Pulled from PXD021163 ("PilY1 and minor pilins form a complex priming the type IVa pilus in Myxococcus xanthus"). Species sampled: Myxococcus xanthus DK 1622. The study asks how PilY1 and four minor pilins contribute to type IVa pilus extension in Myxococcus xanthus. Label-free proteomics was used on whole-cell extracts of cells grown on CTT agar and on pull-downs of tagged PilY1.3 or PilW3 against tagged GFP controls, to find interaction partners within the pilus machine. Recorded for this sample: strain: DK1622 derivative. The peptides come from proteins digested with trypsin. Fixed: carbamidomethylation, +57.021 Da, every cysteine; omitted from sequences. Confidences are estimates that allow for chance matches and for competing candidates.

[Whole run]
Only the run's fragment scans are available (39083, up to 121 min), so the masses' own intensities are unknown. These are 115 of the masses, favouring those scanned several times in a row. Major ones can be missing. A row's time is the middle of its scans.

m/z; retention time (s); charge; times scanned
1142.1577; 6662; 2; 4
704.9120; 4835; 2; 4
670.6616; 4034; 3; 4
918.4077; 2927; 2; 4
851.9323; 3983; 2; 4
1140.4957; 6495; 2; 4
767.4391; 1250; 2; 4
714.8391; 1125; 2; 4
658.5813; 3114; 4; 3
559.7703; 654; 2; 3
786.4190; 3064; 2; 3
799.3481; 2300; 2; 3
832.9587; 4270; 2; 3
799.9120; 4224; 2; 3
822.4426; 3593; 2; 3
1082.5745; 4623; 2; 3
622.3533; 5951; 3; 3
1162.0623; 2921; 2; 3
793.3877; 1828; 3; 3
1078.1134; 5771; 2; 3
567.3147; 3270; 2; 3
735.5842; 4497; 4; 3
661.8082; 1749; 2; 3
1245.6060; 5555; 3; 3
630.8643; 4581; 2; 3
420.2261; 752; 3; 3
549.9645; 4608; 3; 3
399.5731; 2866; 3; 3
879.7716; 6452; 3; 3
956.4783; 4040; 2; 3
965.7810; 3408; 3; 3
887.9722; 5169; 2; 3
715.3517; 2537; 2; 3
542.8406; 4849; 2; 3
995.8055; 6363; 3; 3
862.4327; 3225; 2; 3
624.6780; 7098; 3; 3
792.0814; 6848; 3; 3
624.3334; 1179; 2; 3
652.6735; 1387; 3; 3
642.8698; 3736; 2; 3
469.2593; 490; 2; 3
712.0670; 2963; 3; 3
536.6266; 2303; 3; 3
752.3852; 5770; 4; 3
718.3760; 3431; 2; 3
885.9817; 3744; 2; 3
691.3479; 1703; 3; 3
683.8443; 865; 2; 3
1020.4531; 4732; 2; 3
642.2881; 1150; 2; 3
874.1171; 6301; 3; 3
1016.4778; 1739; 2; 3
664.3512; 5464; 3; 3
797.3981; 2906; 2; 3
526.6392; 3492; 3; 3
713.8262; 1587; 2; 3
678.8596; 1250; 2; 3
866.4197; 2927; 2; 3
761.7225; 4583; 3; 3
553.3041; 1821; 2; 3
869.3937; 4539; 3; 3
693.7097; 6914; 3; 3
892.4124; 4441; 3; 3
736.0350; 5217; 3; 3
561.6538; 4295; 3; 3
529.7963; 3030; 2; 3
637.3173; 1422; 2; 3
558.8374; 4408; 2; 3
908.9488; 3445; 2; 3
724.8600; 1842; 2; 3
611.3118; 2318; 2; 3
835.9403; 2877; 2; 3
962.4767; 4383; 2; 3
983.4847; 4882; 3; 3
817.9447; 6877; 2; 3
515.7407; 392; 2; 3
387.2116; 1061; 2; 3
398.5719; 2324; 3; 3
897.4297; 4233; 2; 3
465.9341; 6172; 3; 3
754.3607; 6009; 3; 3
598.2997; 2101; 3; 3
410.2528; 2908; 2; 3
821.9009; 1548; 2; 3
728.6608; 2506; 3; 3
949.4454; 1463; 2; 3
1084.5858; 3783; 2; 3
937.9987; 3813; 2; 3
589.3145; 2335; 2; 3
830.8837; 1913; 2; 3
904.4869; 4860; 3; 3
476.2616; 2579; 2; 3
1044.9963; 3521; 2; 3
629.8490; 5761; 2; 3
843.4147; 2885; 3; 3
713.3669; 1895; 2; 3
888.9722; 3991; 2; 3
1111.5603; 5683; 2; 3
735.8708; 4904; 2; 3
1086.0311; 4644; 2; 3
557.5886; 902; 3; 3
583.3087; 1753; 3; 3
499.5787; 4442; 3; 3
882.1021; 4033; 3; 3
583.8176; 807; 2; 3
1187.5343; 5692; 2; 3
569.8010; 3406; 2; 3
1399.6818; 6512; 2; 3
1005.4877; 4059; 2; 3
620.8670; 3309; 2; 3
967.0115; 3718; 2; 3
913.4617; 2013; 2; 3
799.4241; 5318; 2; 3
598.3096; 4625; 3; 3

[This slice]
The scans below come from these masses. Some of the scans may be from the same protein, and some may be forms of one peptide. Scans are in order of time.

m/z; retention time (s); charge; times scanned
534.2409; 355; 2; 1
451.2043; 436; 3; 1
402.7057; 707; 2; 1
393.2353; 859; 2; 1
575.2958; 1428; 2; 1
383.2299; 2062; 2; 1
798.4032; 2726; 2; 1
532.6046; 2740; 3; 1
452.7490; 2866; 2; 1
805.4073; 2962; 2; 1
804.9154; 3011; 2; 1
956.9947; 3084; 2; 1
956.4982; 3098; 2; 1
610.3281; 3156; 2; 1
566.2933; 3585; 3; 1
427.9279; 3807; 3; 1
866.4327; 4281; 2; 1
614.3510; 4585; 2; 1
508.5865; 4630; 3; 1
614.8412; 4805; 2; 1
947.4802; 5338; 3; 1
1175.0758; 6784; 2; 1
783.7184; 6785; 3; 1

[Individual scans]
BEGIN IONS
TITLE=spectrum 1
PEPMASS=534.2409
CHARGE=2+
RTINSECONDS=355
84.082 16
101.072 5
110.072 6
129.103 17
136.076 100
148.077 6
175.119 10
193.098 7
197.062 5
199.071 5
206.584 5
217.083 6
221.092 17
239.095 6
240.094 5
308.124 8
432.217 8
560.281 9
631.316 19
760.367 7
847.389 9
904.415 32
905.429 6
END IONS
What it could be:
* YGSEAQQER (0.99)
From: Acyl-CoA dehydrogenase family protein (MXAN_5895, Q1CZZ1)
Fragment ions:
mz,ion
136.076,imm. Y
904.415,y8
631.316,y5
221.092,b2
175.119,y1
560.281,y4
847.389,y7
432.217,y3
308.124,b3
193.098,a2
760.367,y6
217.083,SE internal
101.072,imm. Q
199.071,SE-18 internal

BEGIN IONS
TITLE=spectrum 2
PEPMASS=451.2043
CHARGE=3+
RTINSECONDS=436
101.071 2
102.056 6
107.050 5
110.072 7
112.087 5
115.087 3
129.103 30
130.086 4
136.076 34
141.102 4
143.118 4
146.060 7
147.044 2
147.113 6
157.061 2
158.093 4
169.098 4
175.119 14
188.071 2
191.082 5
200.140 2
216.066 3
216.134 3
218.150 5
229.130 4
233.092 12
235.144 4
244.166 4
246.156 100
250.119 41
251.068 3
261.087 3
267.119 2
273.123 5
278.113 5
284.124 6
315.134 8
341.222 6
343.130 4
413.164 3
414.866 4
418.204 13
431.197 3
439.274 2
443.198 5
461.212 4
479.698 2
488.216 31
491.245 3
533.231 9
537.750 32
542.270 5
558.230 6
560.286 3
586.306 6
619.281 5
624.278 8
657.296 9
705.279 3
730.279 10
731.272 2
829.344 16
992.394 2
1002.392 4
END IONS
What it could be:
* NYVNRGDN(deam)GDAR (0.99)
From: Peptidyl-dipeptidase Dcp (dcp, Q1DA16)
Fragment ions:
mz,ion
246.156,y2
250.119,a2
136.076,imm. Y
537.750,y10^2+
488.216,y9^2+
175.119,y1
418.204,y4
533.231,y5
443.198,NRGD internal
278.113,b2
112.087,imm. R-17
619.281,y11^2+
229.130,y2-17
158.093,y1-17
705.279,y7
261.087,b2-17
431.197,y8^2+
479.698,y9-17^2+
267.119,y5^2+

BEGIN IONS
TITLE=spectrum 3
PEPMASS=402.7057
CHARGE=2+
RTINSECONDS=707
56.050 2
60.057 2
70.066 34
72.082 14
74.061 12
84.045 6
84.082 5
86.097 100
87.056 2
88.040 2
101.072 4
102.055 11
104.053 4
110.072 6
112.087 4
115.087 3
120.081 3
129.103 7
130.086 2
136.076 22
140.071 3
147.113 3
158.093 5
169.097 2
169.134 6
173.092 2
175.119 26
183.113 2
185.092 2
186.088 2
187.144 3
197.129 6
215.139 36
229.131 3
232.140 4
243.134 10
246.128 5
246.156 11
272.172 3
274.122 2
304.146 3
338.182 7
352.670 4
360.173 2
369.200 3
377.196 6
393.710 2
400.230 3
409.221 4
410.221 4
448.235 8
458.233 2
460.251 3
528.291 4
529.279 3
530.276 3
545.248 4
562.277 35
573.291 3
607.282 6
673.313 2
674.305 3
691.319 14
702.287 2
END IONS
What it could be:
* LENAMAR (0.99)
From: Peptidyl-dipeptidase Dcp (dcp, Q1DA16)
Fragment ions:
mz,ion
86.097,imm. L/I
215.139,a2
562.277,y5
175.119,y1
691.319,y6
246.156,y2
102.055,imm. E
243.134,b2
448.235,y4
84.045,imm. E-18
377.196,y3
158.093,y1-17
545.248,y5-17
104.053,imm. M
112.087,imm. R-17
229.131,y2-17
673.313,y6-18
186.088,NA internal
360.173,y3-17
87.056,imm. N
274.122,AMA internal

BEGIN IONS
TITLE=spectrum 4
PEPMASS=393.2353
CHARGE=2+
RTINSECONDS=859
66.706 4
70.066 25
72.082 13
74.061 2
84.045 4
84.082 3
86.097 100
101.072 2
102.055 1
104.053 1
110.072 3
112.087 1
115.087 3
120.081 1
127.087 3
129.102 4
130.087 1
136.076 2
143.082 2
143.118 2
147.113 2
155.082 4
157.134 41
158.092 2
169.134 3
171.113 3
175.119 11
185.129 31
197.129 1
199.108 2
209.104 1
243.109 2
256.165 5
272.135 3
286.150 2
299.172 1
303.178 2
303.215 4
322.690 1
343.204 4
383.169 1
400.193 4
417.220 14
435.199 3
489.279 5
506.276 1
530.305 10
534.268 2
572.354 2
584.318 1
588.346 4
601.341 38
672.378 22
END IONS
What it could be:
* LAAINQR (0.99)
From: Peptidyl-dipeptidase Dcp (dcp, Q1DA16)
Fragment ions:
mz,ion
86.097,imm. L/I
157.134,a2
601.341,y5
185.129,b2
672.378,y6
417.220,y3
175.119,y1
530.305,y4
256.165,b3
400.193,y3-17
84.045,imm. Q-17
115.087,AA-28 internal
101.072,imm. Q
286.150,y2-17
143.082,AA internal
303.178,y2
243.109,NQ internal
158.092,y1-17
112.087,imm. R-17
584.318,y5-17
299.172,AIN internal

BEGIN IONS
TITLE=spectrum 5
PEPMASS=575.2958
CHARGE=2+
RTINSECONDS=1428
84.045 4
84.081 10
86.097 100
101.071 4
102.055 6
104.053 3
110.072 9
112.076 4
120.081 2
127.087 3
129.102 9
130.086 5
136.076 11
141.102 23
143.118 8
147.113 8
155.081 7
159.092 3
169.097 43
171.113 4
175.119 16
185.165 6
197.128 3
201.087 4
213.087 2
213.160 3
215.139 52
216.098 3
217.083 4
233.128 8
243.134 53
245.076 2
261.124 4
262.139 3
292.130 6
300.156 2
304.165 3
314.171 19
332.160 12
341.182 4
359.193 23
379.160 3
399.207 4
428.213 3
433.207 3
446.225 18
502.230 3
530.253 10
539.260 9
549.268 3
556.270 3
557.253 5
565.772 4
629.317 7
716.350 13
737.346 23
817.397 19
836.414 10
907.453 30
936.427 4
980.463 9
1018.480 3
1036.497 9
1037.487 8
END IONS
What it could be:
* IEAVYQSPDK (0.99)
From: Peptidyl-dipeptidase Dcp (dcp, Q1DA16)
Fragment ions:
mz,ion
86.097,imm. L/I
243.134,b2
215.139,a2
907.453,y8
359.193,y3
737.346,y6
314.171,b3
446.225,y4
136.076,imm. Y
836.414,y7
84.081,imm. K-17
1036.497,y9
129.102,y1-18
147.113,y1
143.118,AV-28 internal
102.055,imm. E
292.130,YQ internal
557.253,y5-17
130.086,y1-17
101.071,imm. Q
341.182,y3-18
84.045,imm. E-18
201.087,EA internal
171.113,AV internal
262.139,y2
1018.480,y9-18
428.213,y4-18
379.160,YQS internal
556.270,y5-18
216.098,QS internal
300.156,EAV internal
213.087,PD internal

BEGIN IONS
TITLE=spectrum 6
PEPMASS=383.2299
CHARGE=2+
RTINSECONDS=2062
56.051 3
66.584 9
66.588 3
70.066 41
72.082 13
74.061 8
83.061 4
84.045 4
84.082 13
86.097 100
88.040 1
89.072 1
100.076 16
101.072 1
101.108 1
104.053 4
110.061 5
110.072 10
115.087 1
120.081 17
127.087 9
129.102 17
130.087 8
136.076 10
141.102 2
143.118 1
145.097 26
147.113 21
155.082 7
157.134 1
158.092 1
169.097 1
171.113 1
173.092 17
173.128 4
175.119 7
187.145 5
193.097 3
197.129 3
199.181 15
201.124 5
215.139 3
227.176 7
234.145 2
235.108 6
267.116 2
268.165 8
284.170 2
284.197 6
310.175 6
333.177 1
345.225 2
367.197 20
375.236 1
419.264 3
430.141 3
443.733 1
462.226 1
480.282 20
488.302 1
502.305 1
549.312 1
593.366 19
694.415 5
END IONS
What it could be:
* ATLLGYK (0.99)
From: Peptidyl-dipeptidase Dcp (dcp, Q1DA16)
Fragment ions:
mz,ion
86.097,imm. L/I
145.097,a2
147.113,y1
367.197,y3
480.282,y4
593.366,y5
173.092,b2
129.102,y1-18
199.181,LL-28 internal
84.082,imm. K-17
136.076,imm. Y
130.087,y1-17
74.061,imm. T
268.165,b3-18
155.082,b2-18
227.176,LL internal
310.175,y2
284.197,LLG internal
187.145,TL-28 internal
694.415,y6
215.139,TL internal
197.129,TL-18 internal
171.113,LG internal
143.118,LG-28 internal
101.108,imm. K

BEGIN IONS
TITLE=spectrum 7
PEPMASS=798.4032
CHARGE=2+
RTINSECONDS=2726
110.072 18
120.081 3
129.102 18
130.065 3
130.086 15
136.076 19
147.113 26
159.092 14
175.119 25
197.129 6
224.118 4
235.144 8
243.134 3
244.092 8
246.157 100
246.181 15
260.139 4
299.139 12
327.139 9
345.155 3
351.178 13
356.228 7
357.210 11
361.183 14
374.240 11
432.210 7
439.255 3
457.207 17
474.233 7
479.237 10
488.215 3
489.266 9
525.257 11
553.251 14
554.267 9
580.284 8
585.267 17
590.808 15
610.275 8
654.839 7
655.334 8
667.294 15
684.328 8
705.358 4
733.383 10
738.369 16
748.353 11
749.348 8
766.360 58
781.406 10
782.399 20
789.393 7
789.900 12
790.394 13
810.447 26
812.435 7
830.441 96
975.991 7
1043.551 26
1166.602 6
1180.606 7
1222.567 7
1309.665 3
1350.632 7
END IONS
What it could be:
* WTGAHGGVPPFDQVK (0.99)
From: Peptidyl-dipeptidase Dcp (dcp, Q1DA16)
Fragment ions:
mz,ion
830.441,y7
766.360,b8
147.113,y1
1043.551,y10
110.072,imm. H
129.102,y1-18
585.267,PPFDQ internal
457.207,PPFD internal
738.369,a8
590.808,y11^2+
667.294,b7
246.181,y2
130.086,y1-17
159.092,imm. W
553.251,b5
351.178,HGGV internal
789.900,precursor-18^2+ iso1
525.257,a5
357.210,y3-17
374.240,y3
748.353,b8-18
733.383,y6
489.266,y4
554.267,b11^2+
610.275,b6
244.092,DQ internal
432.210,b9^2+
356.228,y3-18
1350.632,b13
1180.606,y11
812.435,y7-18
1222.567,b12
789.393,precursor-18^2+
654.839,y13^2+
197.129,VP internal
260.139,a2
705.358,y14^2+
345.155,b3
488.215,PFDQ internal
120.081,imm. F

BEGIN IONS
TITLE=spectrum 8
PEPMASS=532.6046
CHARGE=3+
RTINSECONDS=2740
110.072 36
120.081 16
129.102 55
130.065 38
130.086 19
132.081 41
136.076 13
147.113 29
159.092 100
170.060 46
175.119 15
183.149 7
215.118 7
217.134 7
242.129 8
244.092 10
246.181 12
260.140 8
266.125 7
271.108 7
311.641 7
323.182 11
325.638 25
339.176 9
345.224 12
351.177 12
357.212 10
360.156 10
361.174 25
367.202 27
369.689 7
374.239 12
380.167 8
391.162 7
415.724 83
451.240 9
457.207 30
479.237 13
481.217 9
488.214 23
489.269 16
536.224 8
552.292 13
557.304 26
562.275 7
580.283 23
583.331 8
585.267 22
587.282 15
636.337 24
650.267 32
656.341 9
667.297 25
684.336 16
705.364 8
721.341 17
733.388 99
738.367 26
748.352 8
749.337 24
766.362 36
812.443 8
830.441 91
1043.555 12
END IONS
The same neutral mass as scan 7, at another charge and at about the same time. The peaks in common include that scan's y1, y2, y3, y4, y6, y7, y10 and y14^2+.
What it could be:
* WTGAHGGVPPFDQVK (0.99)
From: Peptidyl-dipeptidase Dcp (dcp, Q1DA16)
Fragment ions:
mz,ion
159.092,imm. W
733.388,y6
830.441,y7
415.724,y7^2+
129.102,y1-18
110.072,imm. H
766.362,b8
457.207,PPFD internal
147.113,y1
367.202,y6^2+
738.367,a8
667.297,b7
636.337,y5
488.214,PFDQ internal
585.267,PPFDQ internal
130.086,y1-17
684.336,PPFDQV internal
120.081,imm. F
489.269,y4
587.282,PFDQV internal
374.239,y3
1043.555,y10
246.181,y2
351.177,HGGV internal
357.212,y3-17
360.156,PFD internal
244.092,DQ internal
260.140,a2
748.352,b8-18
705.364,y14^2+
391.162,FDQ internal
266.125,GAH internal

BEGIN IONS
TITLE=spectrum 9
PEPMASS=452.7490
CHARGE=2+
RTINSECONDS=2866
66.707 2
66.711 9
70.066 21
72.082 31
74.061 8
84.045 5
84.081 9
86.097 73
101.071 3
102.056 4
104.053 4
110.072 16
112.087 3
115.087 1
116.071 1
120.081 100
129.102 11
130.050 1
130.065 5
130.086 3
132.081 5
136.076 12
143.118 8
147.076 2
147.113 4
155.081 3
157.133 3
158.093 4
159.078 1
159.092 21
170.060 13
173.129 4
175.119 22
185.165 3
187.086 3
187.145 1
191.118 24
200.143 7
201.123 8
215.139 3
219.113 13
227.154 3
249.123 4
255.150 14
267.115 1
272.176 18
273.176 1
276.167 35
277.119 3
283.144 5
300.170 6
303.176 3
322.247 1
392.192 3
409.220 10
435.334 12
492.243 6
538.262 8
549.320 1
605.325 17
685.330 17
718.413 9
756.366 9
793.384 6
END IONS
What it could be:
* WLITN(deam)TR (0.50)
* WIITN(deam)TR (0.50)
I/L variants: identical fragment masses.
From: Peptidyl-dipeptidase Dcp (dcp, Q1DA16)
Fragment ions for the first candidate:
mz,ion
86.097,imm. L/I
276.167,y2
175.119,y1
159.092,imm. W
272.176,a2
605.325,y5
718.413,y6
74.061,imm. T
492.243,y4
300.170,b2
158.093,y1-17
112.087,imm. R-17

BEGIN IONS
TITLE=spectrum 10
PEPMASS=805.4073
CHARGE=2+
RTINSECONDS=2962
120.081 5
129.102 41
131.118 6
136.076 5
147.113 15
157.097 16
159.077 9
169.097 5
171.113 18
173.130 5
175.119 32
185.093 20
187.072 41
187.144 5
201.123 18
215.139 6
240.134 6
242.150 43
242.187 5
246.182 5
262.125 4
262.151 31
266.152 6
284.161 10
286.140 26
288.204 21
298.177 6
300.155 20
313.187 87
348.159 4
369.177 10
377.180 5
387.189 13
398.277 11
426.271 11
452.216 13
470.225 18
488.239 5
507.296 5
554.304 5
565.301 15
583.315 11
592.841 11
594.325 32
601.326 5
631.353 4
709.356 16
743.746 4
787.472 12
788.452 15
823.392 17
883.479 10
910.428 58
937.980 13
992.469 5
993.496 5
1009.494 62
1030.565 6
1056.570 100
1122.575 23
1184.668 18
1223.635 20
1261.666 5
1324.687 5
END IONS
What it could be:
* GEVTTIVSNN(deam)SNFVK (0.95)
From: Peptidyl-dipeptidase Dcp (dcp, Q1DA16)
Fragment ions:
mz,ion
1009.494,y9
910.428,y8
129.102,y1-18
187.072,b2
594.325,y5
286.140,b3
1122.575,y10
1223.635,y11
470.225,b5-18
823.392,y7
709.356,y6
147.113,y1
387.189,b4
583.315,b6-18
369.177,b4-18
159.077,a2
992.469,y9-17
120.081,imm. F
246.182,y2
507.296,y4
488.239,b5
601.326,b6
1324.687,y12

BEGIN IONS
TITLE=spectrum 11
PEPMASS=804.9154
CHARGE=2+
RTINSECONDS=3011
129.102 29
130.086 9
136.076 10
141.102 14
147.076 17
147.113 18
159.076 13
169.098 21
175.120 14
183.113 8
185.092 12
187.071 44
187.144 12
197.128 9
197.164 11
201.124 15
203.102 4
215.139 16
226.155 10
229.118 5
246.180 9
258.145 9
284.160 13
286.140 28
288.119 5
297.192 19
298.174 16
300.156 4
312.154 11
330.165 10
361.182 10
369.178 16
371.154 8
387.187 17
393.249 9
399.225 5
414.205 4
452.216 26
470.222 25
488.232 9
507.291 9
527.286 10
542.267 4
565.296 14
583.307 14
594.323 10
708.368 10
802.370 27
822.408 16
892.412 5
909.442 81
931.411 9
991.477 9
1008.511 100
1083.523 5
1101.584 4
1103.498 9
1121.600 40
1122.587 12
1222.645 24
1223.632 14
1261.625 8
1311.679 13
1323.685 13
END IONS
Relative to scan 10, the neutral mass is about 0.98 Da lighter. The peaks in common include scan 10's b2, b3, b4, b5, y1, y2, y4 and y5. Moved by the same mass: that scan's y6 to 708.368, y7 to 822.408, y8 to 909.442, y9 to 1008.511, y10 to 1121.600.
What it could be:
* GEVTTIVSNNSNFVK (0.99)
From: Peptidyl-dipeptidase Dcp (dcp, Q1DA16)
Fragment ions:
mz,ion
1008.511,y9
909.442,y8
187.071,b2
1121.600,y10
129.102,y1-18
286.140,b3
470.222,b5-18
1222.645,y11
147.113,y1
387.187,b4
369.178,b4-18
215.139,TI internal
822.408,y7
201.124,VT internal
583.307,b6-18
1323.685,y12
159.076,a2
185.092,TT-18 internal
187.144,TI-28 internal
312.154,EVT-18 internal
708.368,y6
594.323,y5
330.165,EVT internal
991.477,y9-17
246.180,y2
258.145,a3
393.249,y3
130.086,y1-17
507.291,y4
488.232,b5
197.128,TI-18 internal
183.113,VT-18 internal
229.118,EV internal
892.412,y8-17
203.102,TT internal
Likely interfering peptide: LKKPSLPLPATYTAEPTQDGER, charge 3, m/z 804.76; its peaks: y1 175.120, y3 361.182, y7 802.370, y8 931.411, y10 1103.498

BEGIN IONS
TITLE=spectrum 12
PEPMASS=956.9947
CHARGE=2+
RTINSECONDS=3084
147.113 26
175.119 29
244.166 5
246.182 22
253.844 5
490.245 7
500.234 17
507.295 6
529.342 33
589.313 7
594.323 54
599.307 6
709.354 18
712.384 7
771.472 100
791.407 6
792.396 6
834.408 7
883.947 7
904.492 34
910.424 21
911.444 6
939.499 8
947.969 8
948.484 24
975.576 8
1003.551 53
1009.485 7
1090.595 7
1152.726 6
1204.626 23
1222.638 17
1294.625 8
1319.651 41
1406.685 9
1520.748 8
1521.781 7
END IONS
Compared with scan 10, the neutral mass is about 303.17 Da heavier. Recurring here: scan 10's y1, y2, y4, y5, y6, y8 and y9. Shifted by that mass: that scan's b2 to 490.245 (b4 here), b3 to 589.313 (b5 here), b5 to 791.407 (b7 here), b6 to 904.492 (b8 here).
What it could be:
* FRGEVTTIVSNN(deam)SNFVK (0.99)
From: Peptidyl-dipeptidase Dcp (dcp, Q1DA16)
Fragment ions:
mz,ion
594.323,y5
1003.551,b9
1319.651,b12
904.492,b8
147.113,y1
948.484,precursor-17^2+
1204.626,b11
246.182,y2
910.424,y8
709.354,y6
1406.685,b13
947.969,precursor-18^2+
1520.748,b14
712.384,y13^2+
883.947,b16^2+
834.408,b15^2+
589.313,b5
1090.595,b10
1009.485,y9
490.245,b4
791.407,b7
507.295,y4

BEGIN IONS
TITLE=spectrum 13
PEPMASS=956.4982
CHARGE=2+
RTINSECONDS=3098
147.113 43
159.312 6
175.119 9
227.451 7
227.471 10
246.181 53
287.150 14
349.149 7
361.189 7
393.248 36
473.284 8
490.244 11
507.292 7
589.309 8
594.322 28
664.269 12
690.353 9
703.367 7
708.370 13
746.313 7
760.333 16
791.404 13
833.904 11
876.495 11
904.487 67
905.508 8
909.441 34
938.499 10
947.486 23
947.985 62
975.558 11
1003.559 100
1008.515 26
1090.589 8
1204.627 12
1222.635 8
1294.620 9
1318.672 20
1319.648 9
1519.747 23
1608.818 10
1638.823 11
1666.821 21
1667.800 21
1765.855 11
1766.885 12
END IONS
Against scan 12, this peptide measures about 0.99 Da lighter. The peaks in common include that scan's b8, b9, b10, b11, y1, y2, y4 and y5. Moved by the same mass, divided by the ion's charge: scan 12's b12 to 1318.672, b14 to 1519.747, b15^2+ to 833.904, y6 to 708.370, y8 to 909.441.
What it could be:
* FRGEVTTIVSNNSNFVK (0.99)
From: Peptidyl-dipeptidase Dcp (dcp, Q1DA16)
Fragment ions:
mz,ion
1003.559,b9
904.487,b8
947.985,precursor-17^2+
246.181,y2
147.113,y1
393.248,y3
909.441,y8
594.322,y5
1008.515,y9
947.486,precursor-18^2+
1519.747,b14
1666.821,b15
1318.672,b12
287.150,b2-17
791.404,b7
708.370,y6
1204.627,b11
833.904,b15^2+
876.495,a8
1765.855,b16
975.558,a9
490.244,b4
1638.823,a15
1608.818,y15
690.353,b6
1222.635,y11
1090.589,b10
589.309,b5
507.292,y4
703.367,b13^2+
361.189,NFV internal
349.149,SNF internal

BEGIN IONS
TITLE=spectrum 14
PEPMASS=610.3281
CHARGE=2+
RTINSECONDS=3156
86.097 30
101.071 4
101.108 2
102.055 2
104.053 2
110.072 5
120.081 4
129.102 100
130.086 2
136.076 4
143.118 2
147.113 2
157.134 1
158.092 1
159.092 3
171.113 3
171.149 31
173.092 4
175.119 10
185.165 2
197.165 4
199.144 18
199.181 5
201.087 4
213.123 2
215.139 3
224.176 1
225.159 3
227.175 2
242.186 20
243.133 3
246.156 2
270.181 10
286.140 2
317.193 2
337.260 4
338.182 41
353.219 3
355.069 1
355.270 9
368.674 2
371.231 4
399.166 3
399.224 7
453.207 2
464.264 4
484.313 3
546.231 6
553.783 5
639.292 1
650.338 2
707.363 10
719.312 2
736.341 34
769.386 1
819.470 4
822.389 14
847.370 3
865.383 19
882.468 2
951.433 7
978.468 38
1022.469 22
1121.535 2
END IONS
What it could be:
* LKIEPWDYR (0.99)
From: Peptidyl-dipeptidase Dcp (dcp, Q1DA16)
Fragment ions:
mz,ion
338.182,y2
978.468,y7
736.341,y5
86.097,imm. L/I
242.186,b2
865.383,y6
175.119,y1
355.270,b3
553.783,y8^2+
371.231,KIE internal
136.076,imm. Y
337.260,b3-18
484.313,b4
399.166,PWD internal
847.370,y6-18
353.219,KIE-18 internal
225.159,b2-17
243.133,IE internal
215.139,IE-28 internal
159.092,imm. W
102.055,imm. E
368.674,y5^2+
719.312,y5-17
101.108,imm. K
882.468,b7
453.207,y3
158.092,y1-17
224.176,b2-18
639.292,y4

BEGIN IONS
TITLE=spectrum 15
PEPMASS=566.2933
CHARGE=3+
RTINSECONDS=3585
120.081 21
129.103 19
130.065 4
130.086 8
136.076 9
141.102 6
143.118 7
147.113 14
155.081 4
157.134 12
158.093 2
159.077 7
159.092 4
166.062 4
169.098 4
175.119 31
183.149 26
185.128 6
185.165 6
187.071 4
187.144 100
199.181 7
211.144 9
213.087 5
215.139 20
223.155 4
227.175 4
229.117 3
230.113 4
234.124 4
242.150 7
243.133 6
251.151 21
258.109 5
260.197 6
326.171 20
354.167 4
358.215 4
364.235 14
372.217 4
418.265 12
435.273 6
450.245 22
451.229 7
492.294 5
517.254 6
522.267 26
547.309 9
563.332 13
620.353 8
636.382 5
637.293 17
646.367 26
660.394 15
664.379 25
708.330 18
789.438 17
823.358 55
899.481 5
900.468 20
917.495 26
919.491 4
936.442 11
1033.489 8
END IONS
What it could be:
* LHLAGATPIDADAFER (0.99)
From: Peptidyl-dipeptidase Dcp (dcp, Q1DA16)
Fragment ions:
mz,ion
823.358,y7
175.119,y1
646.367,b7-18
522.267,y4
664.379,b7
251.151,b2
120.081,imm. F
326.171,PID internal
708.330,y6
637.293,y5
364.235,b3
563.332,b6
936.442,y8
1033.489,y9
242.150,LAG internal
451.229,y3
435.273,b4
517.254,y9^2+
258.109,ADA internal
492.294,b5
636.382,a7
223.155,a2
372.217,b8-18^2+
230.113,GAT internal
158.093,y1-17
Likely interfering peptide: TLQELESALK, charge 2, m/z 566.32; its peaks: y1 147.113, b2 215.139, y2 260.197, y4 418.265, y5 547.309, y6 660.394, y7 789.438, y8 917.495

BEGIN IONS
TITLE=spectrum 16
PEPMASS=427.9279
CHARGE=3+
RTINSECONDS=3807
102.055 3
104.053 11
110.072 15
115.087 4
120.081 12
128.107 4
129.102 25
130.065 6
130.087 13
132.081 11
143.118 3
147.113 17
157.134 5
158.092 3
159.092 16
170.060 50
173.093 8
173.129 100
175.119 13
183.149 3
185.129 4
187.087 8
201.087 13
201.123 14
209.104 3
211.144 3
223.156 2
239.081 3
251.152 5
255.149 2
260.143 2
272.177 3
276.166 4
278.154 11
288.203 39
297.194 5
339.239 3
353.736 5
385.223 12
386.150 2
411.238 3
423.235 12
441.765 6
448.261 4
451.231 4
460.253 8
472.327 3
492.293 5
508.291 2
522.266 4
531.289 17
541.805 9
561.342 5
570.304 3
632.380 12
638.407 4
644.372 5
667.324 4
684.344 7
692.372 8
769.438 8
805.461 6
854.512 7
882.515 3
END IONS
What it could be:
* WLKPLLAGDIR (0.99)
From: Acyl-CoA dehydrogenase family protein (MXAN_5895, Q1CZZ1)
Fragment ions:
mz,ion
288.203,y2
531.289,y5
159.092,imm. W
175.119,y1
385.223,y3-18
460.253,y4
854.512,y8
644.372,y6
638.407,b5
411.238,b3-17
272.177,a2
158.092,y1-17
339.239,LKP internal
508.291,b4-17
Likely interfering peptide: SLAELHALGIMK, charge 3, m/z 428.24; its peaks: y1 147.113, b2 201.123, y2 278.154, y4 448.261, y5 561.342, y6 632.380, y7 769.438

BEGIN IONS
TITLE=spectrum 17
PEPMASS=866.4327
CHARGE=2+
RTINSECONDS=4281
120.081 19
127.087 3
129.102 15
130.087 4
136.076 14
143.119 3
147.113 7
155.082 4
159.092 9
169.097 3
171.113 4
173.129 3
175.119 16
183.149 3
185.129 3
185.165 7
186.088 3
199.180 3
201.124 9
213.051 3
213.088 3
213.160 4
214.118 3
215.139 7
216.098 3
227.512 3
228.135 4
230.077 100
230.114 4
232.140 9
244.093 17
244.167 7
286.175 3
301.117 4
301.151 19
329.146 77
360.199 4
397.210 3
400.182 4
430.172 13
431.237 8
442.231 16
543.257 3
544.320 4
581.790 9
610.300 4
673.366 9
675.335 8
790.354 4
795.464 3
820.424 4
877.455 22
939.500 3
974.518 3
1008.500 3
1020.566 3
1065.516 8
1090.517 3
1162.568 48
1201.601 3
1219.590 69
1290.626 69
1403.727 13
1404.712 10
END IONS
What it could be:
* DNVIAGPGMGFEIAQGR (0.99)
From: Acyl-CoA dehydrogenase family protein (MXAN_5895, Q1CZZ1)
Fragment ions:
mz,ion
230.077,b2
329.146,b3
1290.626,y13
1219.590,y12
1162.568,y11
877.455,y8
301.151,a3
120.081,imm. F
175.119,y1
442.231,b4
1403.727,y14
232.140,y2
581.790,y11^2+
673.366,y6
431.237,y4
1065.516,y10
185.165,VI-28 internal
360.199,y3
610.300,y12^2+
155.082,GP internal
544.320,y5
820.424,y7
213.160,VI internal
1008.500,y9
214.118,NV internal
186.088,QG internal
127.087,GP-28 internal
185.129,IA internal
213.051,b2-17

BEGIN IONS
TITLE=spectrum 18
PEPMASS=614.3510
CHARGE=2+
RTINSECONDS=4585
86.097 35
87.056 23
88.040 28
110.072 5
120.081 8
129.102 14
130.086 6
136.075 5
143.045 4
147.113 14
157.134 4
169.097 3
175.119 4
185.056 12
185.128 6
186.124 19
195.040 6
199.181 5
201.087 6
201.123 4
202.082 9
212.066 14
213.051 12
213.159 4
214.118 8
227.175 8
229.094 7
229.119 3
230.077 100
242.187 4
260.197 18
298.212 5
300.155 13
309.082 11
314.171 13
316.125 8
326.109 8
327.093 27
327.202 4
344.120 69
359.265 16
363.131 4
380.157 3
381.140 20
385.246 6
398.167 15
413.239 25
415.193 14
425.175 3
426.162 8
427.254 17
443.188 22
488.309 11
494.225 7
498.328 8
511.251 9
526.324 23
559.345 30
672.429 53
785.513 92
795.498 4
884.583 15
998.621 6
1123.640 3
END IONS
What it could be:
* DNNVIIAEVLK (0.99)
From: Peptidyl-dipeptidase Dcp (dcp, Q1DA16)
Fragment ions:
mz,ion
230.077,b2
785.513,y7
344.120,b3
672.429,y6
86.097,imm. L/I
559.345,y5
88.040,a1
327.093,b3-17
413.239,IAEV internal
87.056,imm. N
443.188,b4
186.124,NV-28 internal
260.197,y2
427.254,IIAE internal
359.265,y3
884.583,y8
147.113,y1
212.066,b2-18
129.102,y1-18
415.193,a4
314.171,IAE internal
300.155,AEV internal
213.051,b2-17
488.309,y4
202.082,a2
214.118,NV internal
316.125,a3
426.162,b4-17
227.175,II internal
326.109,b3-18
229.094,NN internal
185.128,IA internal
998.621,y9
130.086,y1-17
201.087,AE internal
298.212,IIA internal
199.181,II-28 internal
201.123,EV-28 internal
213.159,VI internal
242.187,y2-18
157.134,IA-28 internal
327.202,NVI internal
229.119,EV internal
425.175,b4-18

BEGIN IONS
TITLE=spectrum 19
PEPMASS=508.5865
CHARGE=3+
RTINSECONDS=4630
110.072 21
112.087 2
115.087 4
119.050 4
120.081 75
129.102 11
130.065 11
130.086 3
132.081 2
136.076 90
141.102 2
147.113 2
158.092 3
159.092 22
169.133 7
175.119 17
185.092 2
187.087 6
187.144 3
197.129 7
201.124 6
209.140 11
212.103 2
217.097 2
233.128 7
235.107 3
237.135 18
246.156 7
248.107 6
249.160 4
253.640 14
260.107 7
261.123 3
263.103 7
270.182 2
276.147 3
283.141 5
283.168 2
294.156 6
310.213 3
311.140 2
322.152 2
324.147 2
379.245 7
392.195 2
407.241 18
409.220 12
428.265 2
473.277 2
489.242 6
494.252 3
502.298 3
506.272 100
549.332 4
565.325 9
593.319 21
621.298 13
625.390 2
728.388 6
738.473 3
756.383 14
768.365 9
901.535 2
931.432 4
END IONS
What it could be:
* HVGLWYFDPYAR (0.99)
From: Peptidyl-dipeptidase Dcp (dcp, Q1DA16)
Fragment ions:
mz,ion
506.272,y4
136.076,imm. Y
120.081,imm. F
159.092,imm. W
593.319,b5
110.072,imm. H
407.241,b4
237.135,b2
175.119,y1
756.383,b6
253.640,y4^2+
621.298,y5
409.220,y3
209.140,a2
768.365,y6
565.325,a5
233.128,PY-28 internal
263.103,FD internal
379.245,a4
246.156,y2
728.388,a6
489.242,y4-17
294.156,b3
931.432,y7
276.147,b3-18
261.123,PY internal
235.107,YA internal
158.092,y1-17
392.195,y3-17
311.140,YF internal
112.087,imm. R-17
270.182,VGL internal

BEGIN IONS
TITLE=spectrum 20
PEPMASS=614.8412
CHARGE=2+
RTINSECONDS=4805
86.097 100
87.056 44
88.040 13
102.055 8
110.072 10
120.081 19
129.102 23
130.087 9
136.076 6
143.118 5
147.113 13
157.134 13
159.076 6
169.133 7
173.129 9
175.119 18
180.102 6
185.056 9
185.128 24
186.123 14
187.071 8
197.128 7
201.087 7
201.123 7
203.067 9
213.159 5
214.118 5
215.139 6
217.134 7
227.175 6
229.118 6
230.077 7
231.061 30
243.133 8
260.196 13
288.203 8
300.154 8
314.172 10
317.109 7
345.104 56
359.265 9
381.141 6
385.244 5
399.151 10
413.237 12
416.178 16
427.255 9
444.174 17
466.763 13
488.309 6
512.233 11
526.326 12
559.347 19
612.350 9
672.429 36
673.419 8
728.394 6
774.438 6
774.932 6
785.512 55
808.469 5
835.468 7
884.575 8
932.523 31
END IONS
Against scan 18, the neutral mass is about 0.98 Da heavier. Shared peaks include scan 18's y1, y2, y3, y4, y5, y6, y7 and y8. Moved by the same mass: that scan's b2 to 231.061, b3 to 345.104, b4 to 444.174.
What it could be:
* DN(deam)NVIIAEVLK (0.90)
* DNN(deam)VIIAEVLK (0.10)
The peaks do not settle the modification site.
From: Peptidyl-dipeptidase Dcp (dcp, Q1DA16)
Fragment ions for the first candidate:
mz,ion
86.097,imm. L/I
345.104,b3
785.512,y7
87.056,imm. N
672.429,y6
231.061,b2
185.128,IA internal
129.102,y1-18
559.347,y5
444.174,b4
416.178,a4
186.123,NV-28 internal
157.134,IA-28 internal
260.196,y2
88.040,a1
147.113,y1
413.237,IAEV internal
314.172,IAE internal
359.265,y3
203.067,a2
427.255,IIAE internal
130.087,y1-17
300.154,AEV internal
102.055,imm. E
884.575,y8
201.123,EV-28 internal
201.087,AE internal
317.109,a3
230.077,N(deam)N internal
488.309,y4
227.175,II internal
229.118,EV internal
213.159,VI internal
214.118,NV internal

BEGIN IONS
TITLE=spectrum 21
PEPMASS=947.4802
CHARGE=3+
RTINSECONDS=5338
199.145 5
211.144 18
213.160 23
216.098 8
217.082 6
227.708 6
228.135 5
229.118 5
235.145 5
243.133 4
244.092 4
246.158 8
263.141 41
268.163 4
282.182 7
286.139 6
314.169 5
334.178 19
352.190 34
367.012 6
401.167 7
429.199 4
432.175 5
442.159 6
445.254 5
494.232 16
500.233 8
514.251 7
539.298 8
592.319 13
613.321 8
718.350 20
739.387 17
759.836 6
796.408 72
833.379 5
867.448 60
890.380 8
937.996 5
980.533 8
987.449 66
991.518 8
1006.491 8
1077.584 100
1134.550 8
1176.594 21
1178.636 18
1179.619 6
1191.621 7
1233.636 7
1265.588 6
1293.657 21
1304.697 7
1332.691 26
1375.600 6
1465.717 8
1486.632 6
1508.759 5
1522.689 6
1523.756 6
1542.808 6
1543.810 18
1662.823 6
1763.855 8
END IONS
What it could be:
* VVDDAIQLHGGAGVSQDTPLAGFFAQAR (0.99)
From: Acyl-CoA dehydrogenase family protein (MXAN_5895, Q1CZZ1)
Fragment ions:
mz,ion
1077.584,y10
796.408,y7
867.448,y8
1332.691,b14
1293.657,y12
1176.594,b12
1178.636,y11
211.144,PL internal
739.387,y6
592.319,y5
980.533,y9
1763.855,b18
216.098,SQ internal
500.233,b5
246.158,y2
539.298,y10^2+
613.321,b6
991.518,b9
1304.697,a14
282.182,PLA internal
401.167,VDDA internal
1233.636,b13
217.082,DT internal
1662.823,b17
1508.759,y14
314.169,b3
228.135,AGV internal
199.145,b2
445.254,y4
432.175,SQDT internal
429.199,b4
244.092,QD internal

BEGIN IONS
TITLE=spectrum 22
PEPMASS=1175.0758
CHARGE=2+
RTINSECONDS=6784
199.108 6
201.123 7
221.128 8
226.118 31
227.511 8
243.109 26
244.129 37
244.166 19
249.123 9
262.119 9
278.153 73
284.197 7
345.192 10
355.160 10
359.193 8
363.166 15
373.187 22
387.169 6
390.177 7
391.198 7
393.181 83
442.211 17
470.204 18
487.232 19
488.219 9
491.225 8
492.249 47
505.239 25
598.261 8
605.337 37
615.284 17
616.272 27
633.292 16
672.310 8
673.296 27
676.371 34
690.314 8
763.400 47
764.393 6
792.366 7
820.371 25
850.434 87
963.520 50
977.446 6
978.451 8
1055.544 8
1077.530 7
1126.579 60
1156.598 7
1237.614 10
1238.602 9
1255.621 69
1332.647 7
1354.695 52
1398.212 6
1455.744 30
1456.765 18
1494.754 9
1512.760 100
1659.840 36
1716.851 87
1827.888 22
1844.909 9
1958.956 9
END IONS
What it could be:
* AATFNQGFGTVEYLSSALVDMK (0.99)
From: Peptidyl-dipeptidase Dcp (dcp, Q1DA16)
Fragment ions:
mz,ion
1512.760,y14
1716.851,y16
850.434,y8
393.181,y3
278.153,y2
1255.621,y11
1126.579,y10
1354.695,y12
963.520,y9
763.400,y7
492.249,y4
244.129,b3
605.337,y5
1659.840,y15
676.371,y6
226.118,b3-18
1455.744,y13
673.296,b7-17
616.272,b6-17
243.109,NQ internal
505.239,b5
820.371,b8-17
1827.888,y17-17
373.187,b4-18
487.232,b5-18
615.284,b6-18
633.292,b6
363.166,TFN internal
1237.614,y11-18
1844.909,y17
1958.956,y18
1238.602,y11-17
1494.754,y14-18
262.119,FN internal
488.219,b5-17
249.123,TF internal
690.314,b7
221.128,TF-28 internal
491.225,TFNQ internal
359.193,LSSA internal
672.310,b7-18
284.197,ALV internal
390.177,FNQ internal
391.198,b4
201.123,TV internal
977.446,b10-18

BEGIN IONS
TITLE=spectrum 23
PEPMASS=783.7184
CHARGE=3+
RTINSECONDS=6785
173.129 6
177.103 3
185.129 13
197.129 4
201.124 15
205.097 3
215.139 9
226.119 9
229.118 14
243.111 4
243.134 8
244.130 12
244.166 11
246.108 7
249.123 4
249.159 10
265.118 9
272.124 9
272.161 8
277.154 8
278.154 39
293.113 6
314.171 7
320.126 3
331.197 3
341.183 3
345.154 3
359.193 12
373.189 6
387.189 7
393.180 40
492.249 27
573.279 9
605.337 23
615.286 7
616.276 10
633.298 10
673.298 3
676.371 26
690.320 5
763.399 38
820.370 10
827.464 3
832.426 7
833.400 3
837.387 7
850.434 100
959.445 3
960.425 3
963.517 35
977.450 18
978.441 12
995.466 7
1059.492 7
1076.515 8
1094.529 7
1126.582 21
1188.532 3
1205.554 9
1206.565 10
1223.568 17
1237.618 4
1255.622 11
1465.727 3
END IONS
Same neutral mass as scan 22, in a different charge state and at about the same time. Recurring here: that scan's y4, y5, y6, y7, y8, y9, y10 and y11.
What it could be:
* AATFNQGFGTVEYLSSALVDMK (0.99)
From: Peptidyl-dipeptidase Dcp (dcp, Q1DA16)
Fragment ions:
mz,ion
850.434,y8
393.180,y3
278.154,y2
763.399,y7
963.517,y9
492.249,y4
676.371,y6
605.337,y5
1126.582,y10
977.450,b10-18
1223.568,b12
201.124,TV internal
229.118,VE internal
185.129,AL internal
978.441,b10-17
359.193,LSSA internal
244.130,b3
1255.622,y11
249.159,YL-28 internal
1206.565,b12-18 iso1
633.298,b6
820.370,b8-17
616.276,b6-17
265.118,EY-28 internal
226.119,b3-18
1205.554,b12-18
1076.515,b11-18
272.161,SAL internal
277.154,YL internal
387.189,GTVE internal
615.286,b6-18
837.387,b8
1094.529,b11
246.108,SSA internal
995.466,b10
832.426,y8-18
373.189,b4-18
293.113,EY internal
173.129,TV-28 internal
690.320,b7
243.111,NQ internal
1237.618,y11-18
249.123,TF internal
177.103,GF-28 internal
673.298,b7-17
833.400,y8-17
205.097,GF internal

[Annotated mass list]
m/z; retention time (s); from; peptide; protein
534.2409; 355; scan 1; YGSEAQQER; Acyl-CoA dehydrogenase family protein (Q1CZZ1)
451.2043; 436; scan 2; NYVNRGDN(deam)GDAR; dcp
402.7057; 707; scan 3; LENAMAR; dcp
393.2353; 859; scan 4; LAAINQR; dcp
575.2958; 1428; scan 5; IEAVYQSPDK; dcp
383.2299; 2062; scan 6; ATLLGYK; dcp
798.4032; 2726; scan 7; WTGAHGGVPPFDQVK; dcp
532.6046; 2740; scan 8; WTGAHGGVPPFDQVK; dcp
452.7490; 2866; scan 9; WLITN(deam)TR (I or L uncertain); dcp
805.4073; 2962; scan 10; GEVTTIVSNN(deam)SNFVK; dcp
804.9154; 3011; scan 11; GEVTTIVSNNSNFVK; dcp
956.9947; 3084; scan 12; FRGEVTTIVSNN(deam)SNFVK; dcp
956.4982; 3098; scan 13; FRGEVTTIVSNNSNFVK; dcp
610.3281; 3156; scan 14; LKIEPWDYR; dcp
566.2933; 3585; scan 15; LHLAGATPIDADAFER; dcp
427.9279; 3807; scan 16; WLKPLLAGDIR; Acyl-CoA dehydrogenase family protein (Q1CZZ1)
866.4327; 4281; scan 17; DNVIAGPGMGFEIAQGR; Acyl-CoA dehydrogenase family protein (Q1CZZ1)
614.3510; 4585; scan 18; DNNVIIAEVLK; dcp
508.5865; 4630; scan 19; HVGLWYFDPYAR; dcp
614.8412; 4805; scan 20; DN(deam)NVIIAEVLK (site uncertain); dcp
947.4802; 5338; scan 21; VVDDAIQLHGGAGVSQDTPLAGFFAQAR; Acyl-CoA dehydrogenase family protein (Q1CZZ1)
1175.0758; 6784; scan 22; AATFNQGFGTVEYLSSALVDMK; dcp
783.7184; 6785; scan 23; AATFNQGFGTVEYLSSALVDMK; dcp

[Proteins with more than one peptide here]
- Scans 1, 16, 17 and 21: 4 peptides of Acyl-CoA dehydrogenase family protein (MXAN_5895, Q1CZZ1). These scans cover residues 117-136, 245-261 and 355-382 of its 411 residues.
- Scans 2, 3, 4, 5, 6, 7, 8, 9, 10, 11, 12, 13, 14, 15, 18, 19, 20, 22 and 23: 14 peptides of Peptidyl-dipeptidase Dcp (dcp, Q1DA16). These scans cover residues 54-68, 160-169, 202-208, 261-267, 289-311, 317-323, 330-336, 374-382, 451-462, 480-496 and 584-621 of its 737 residues.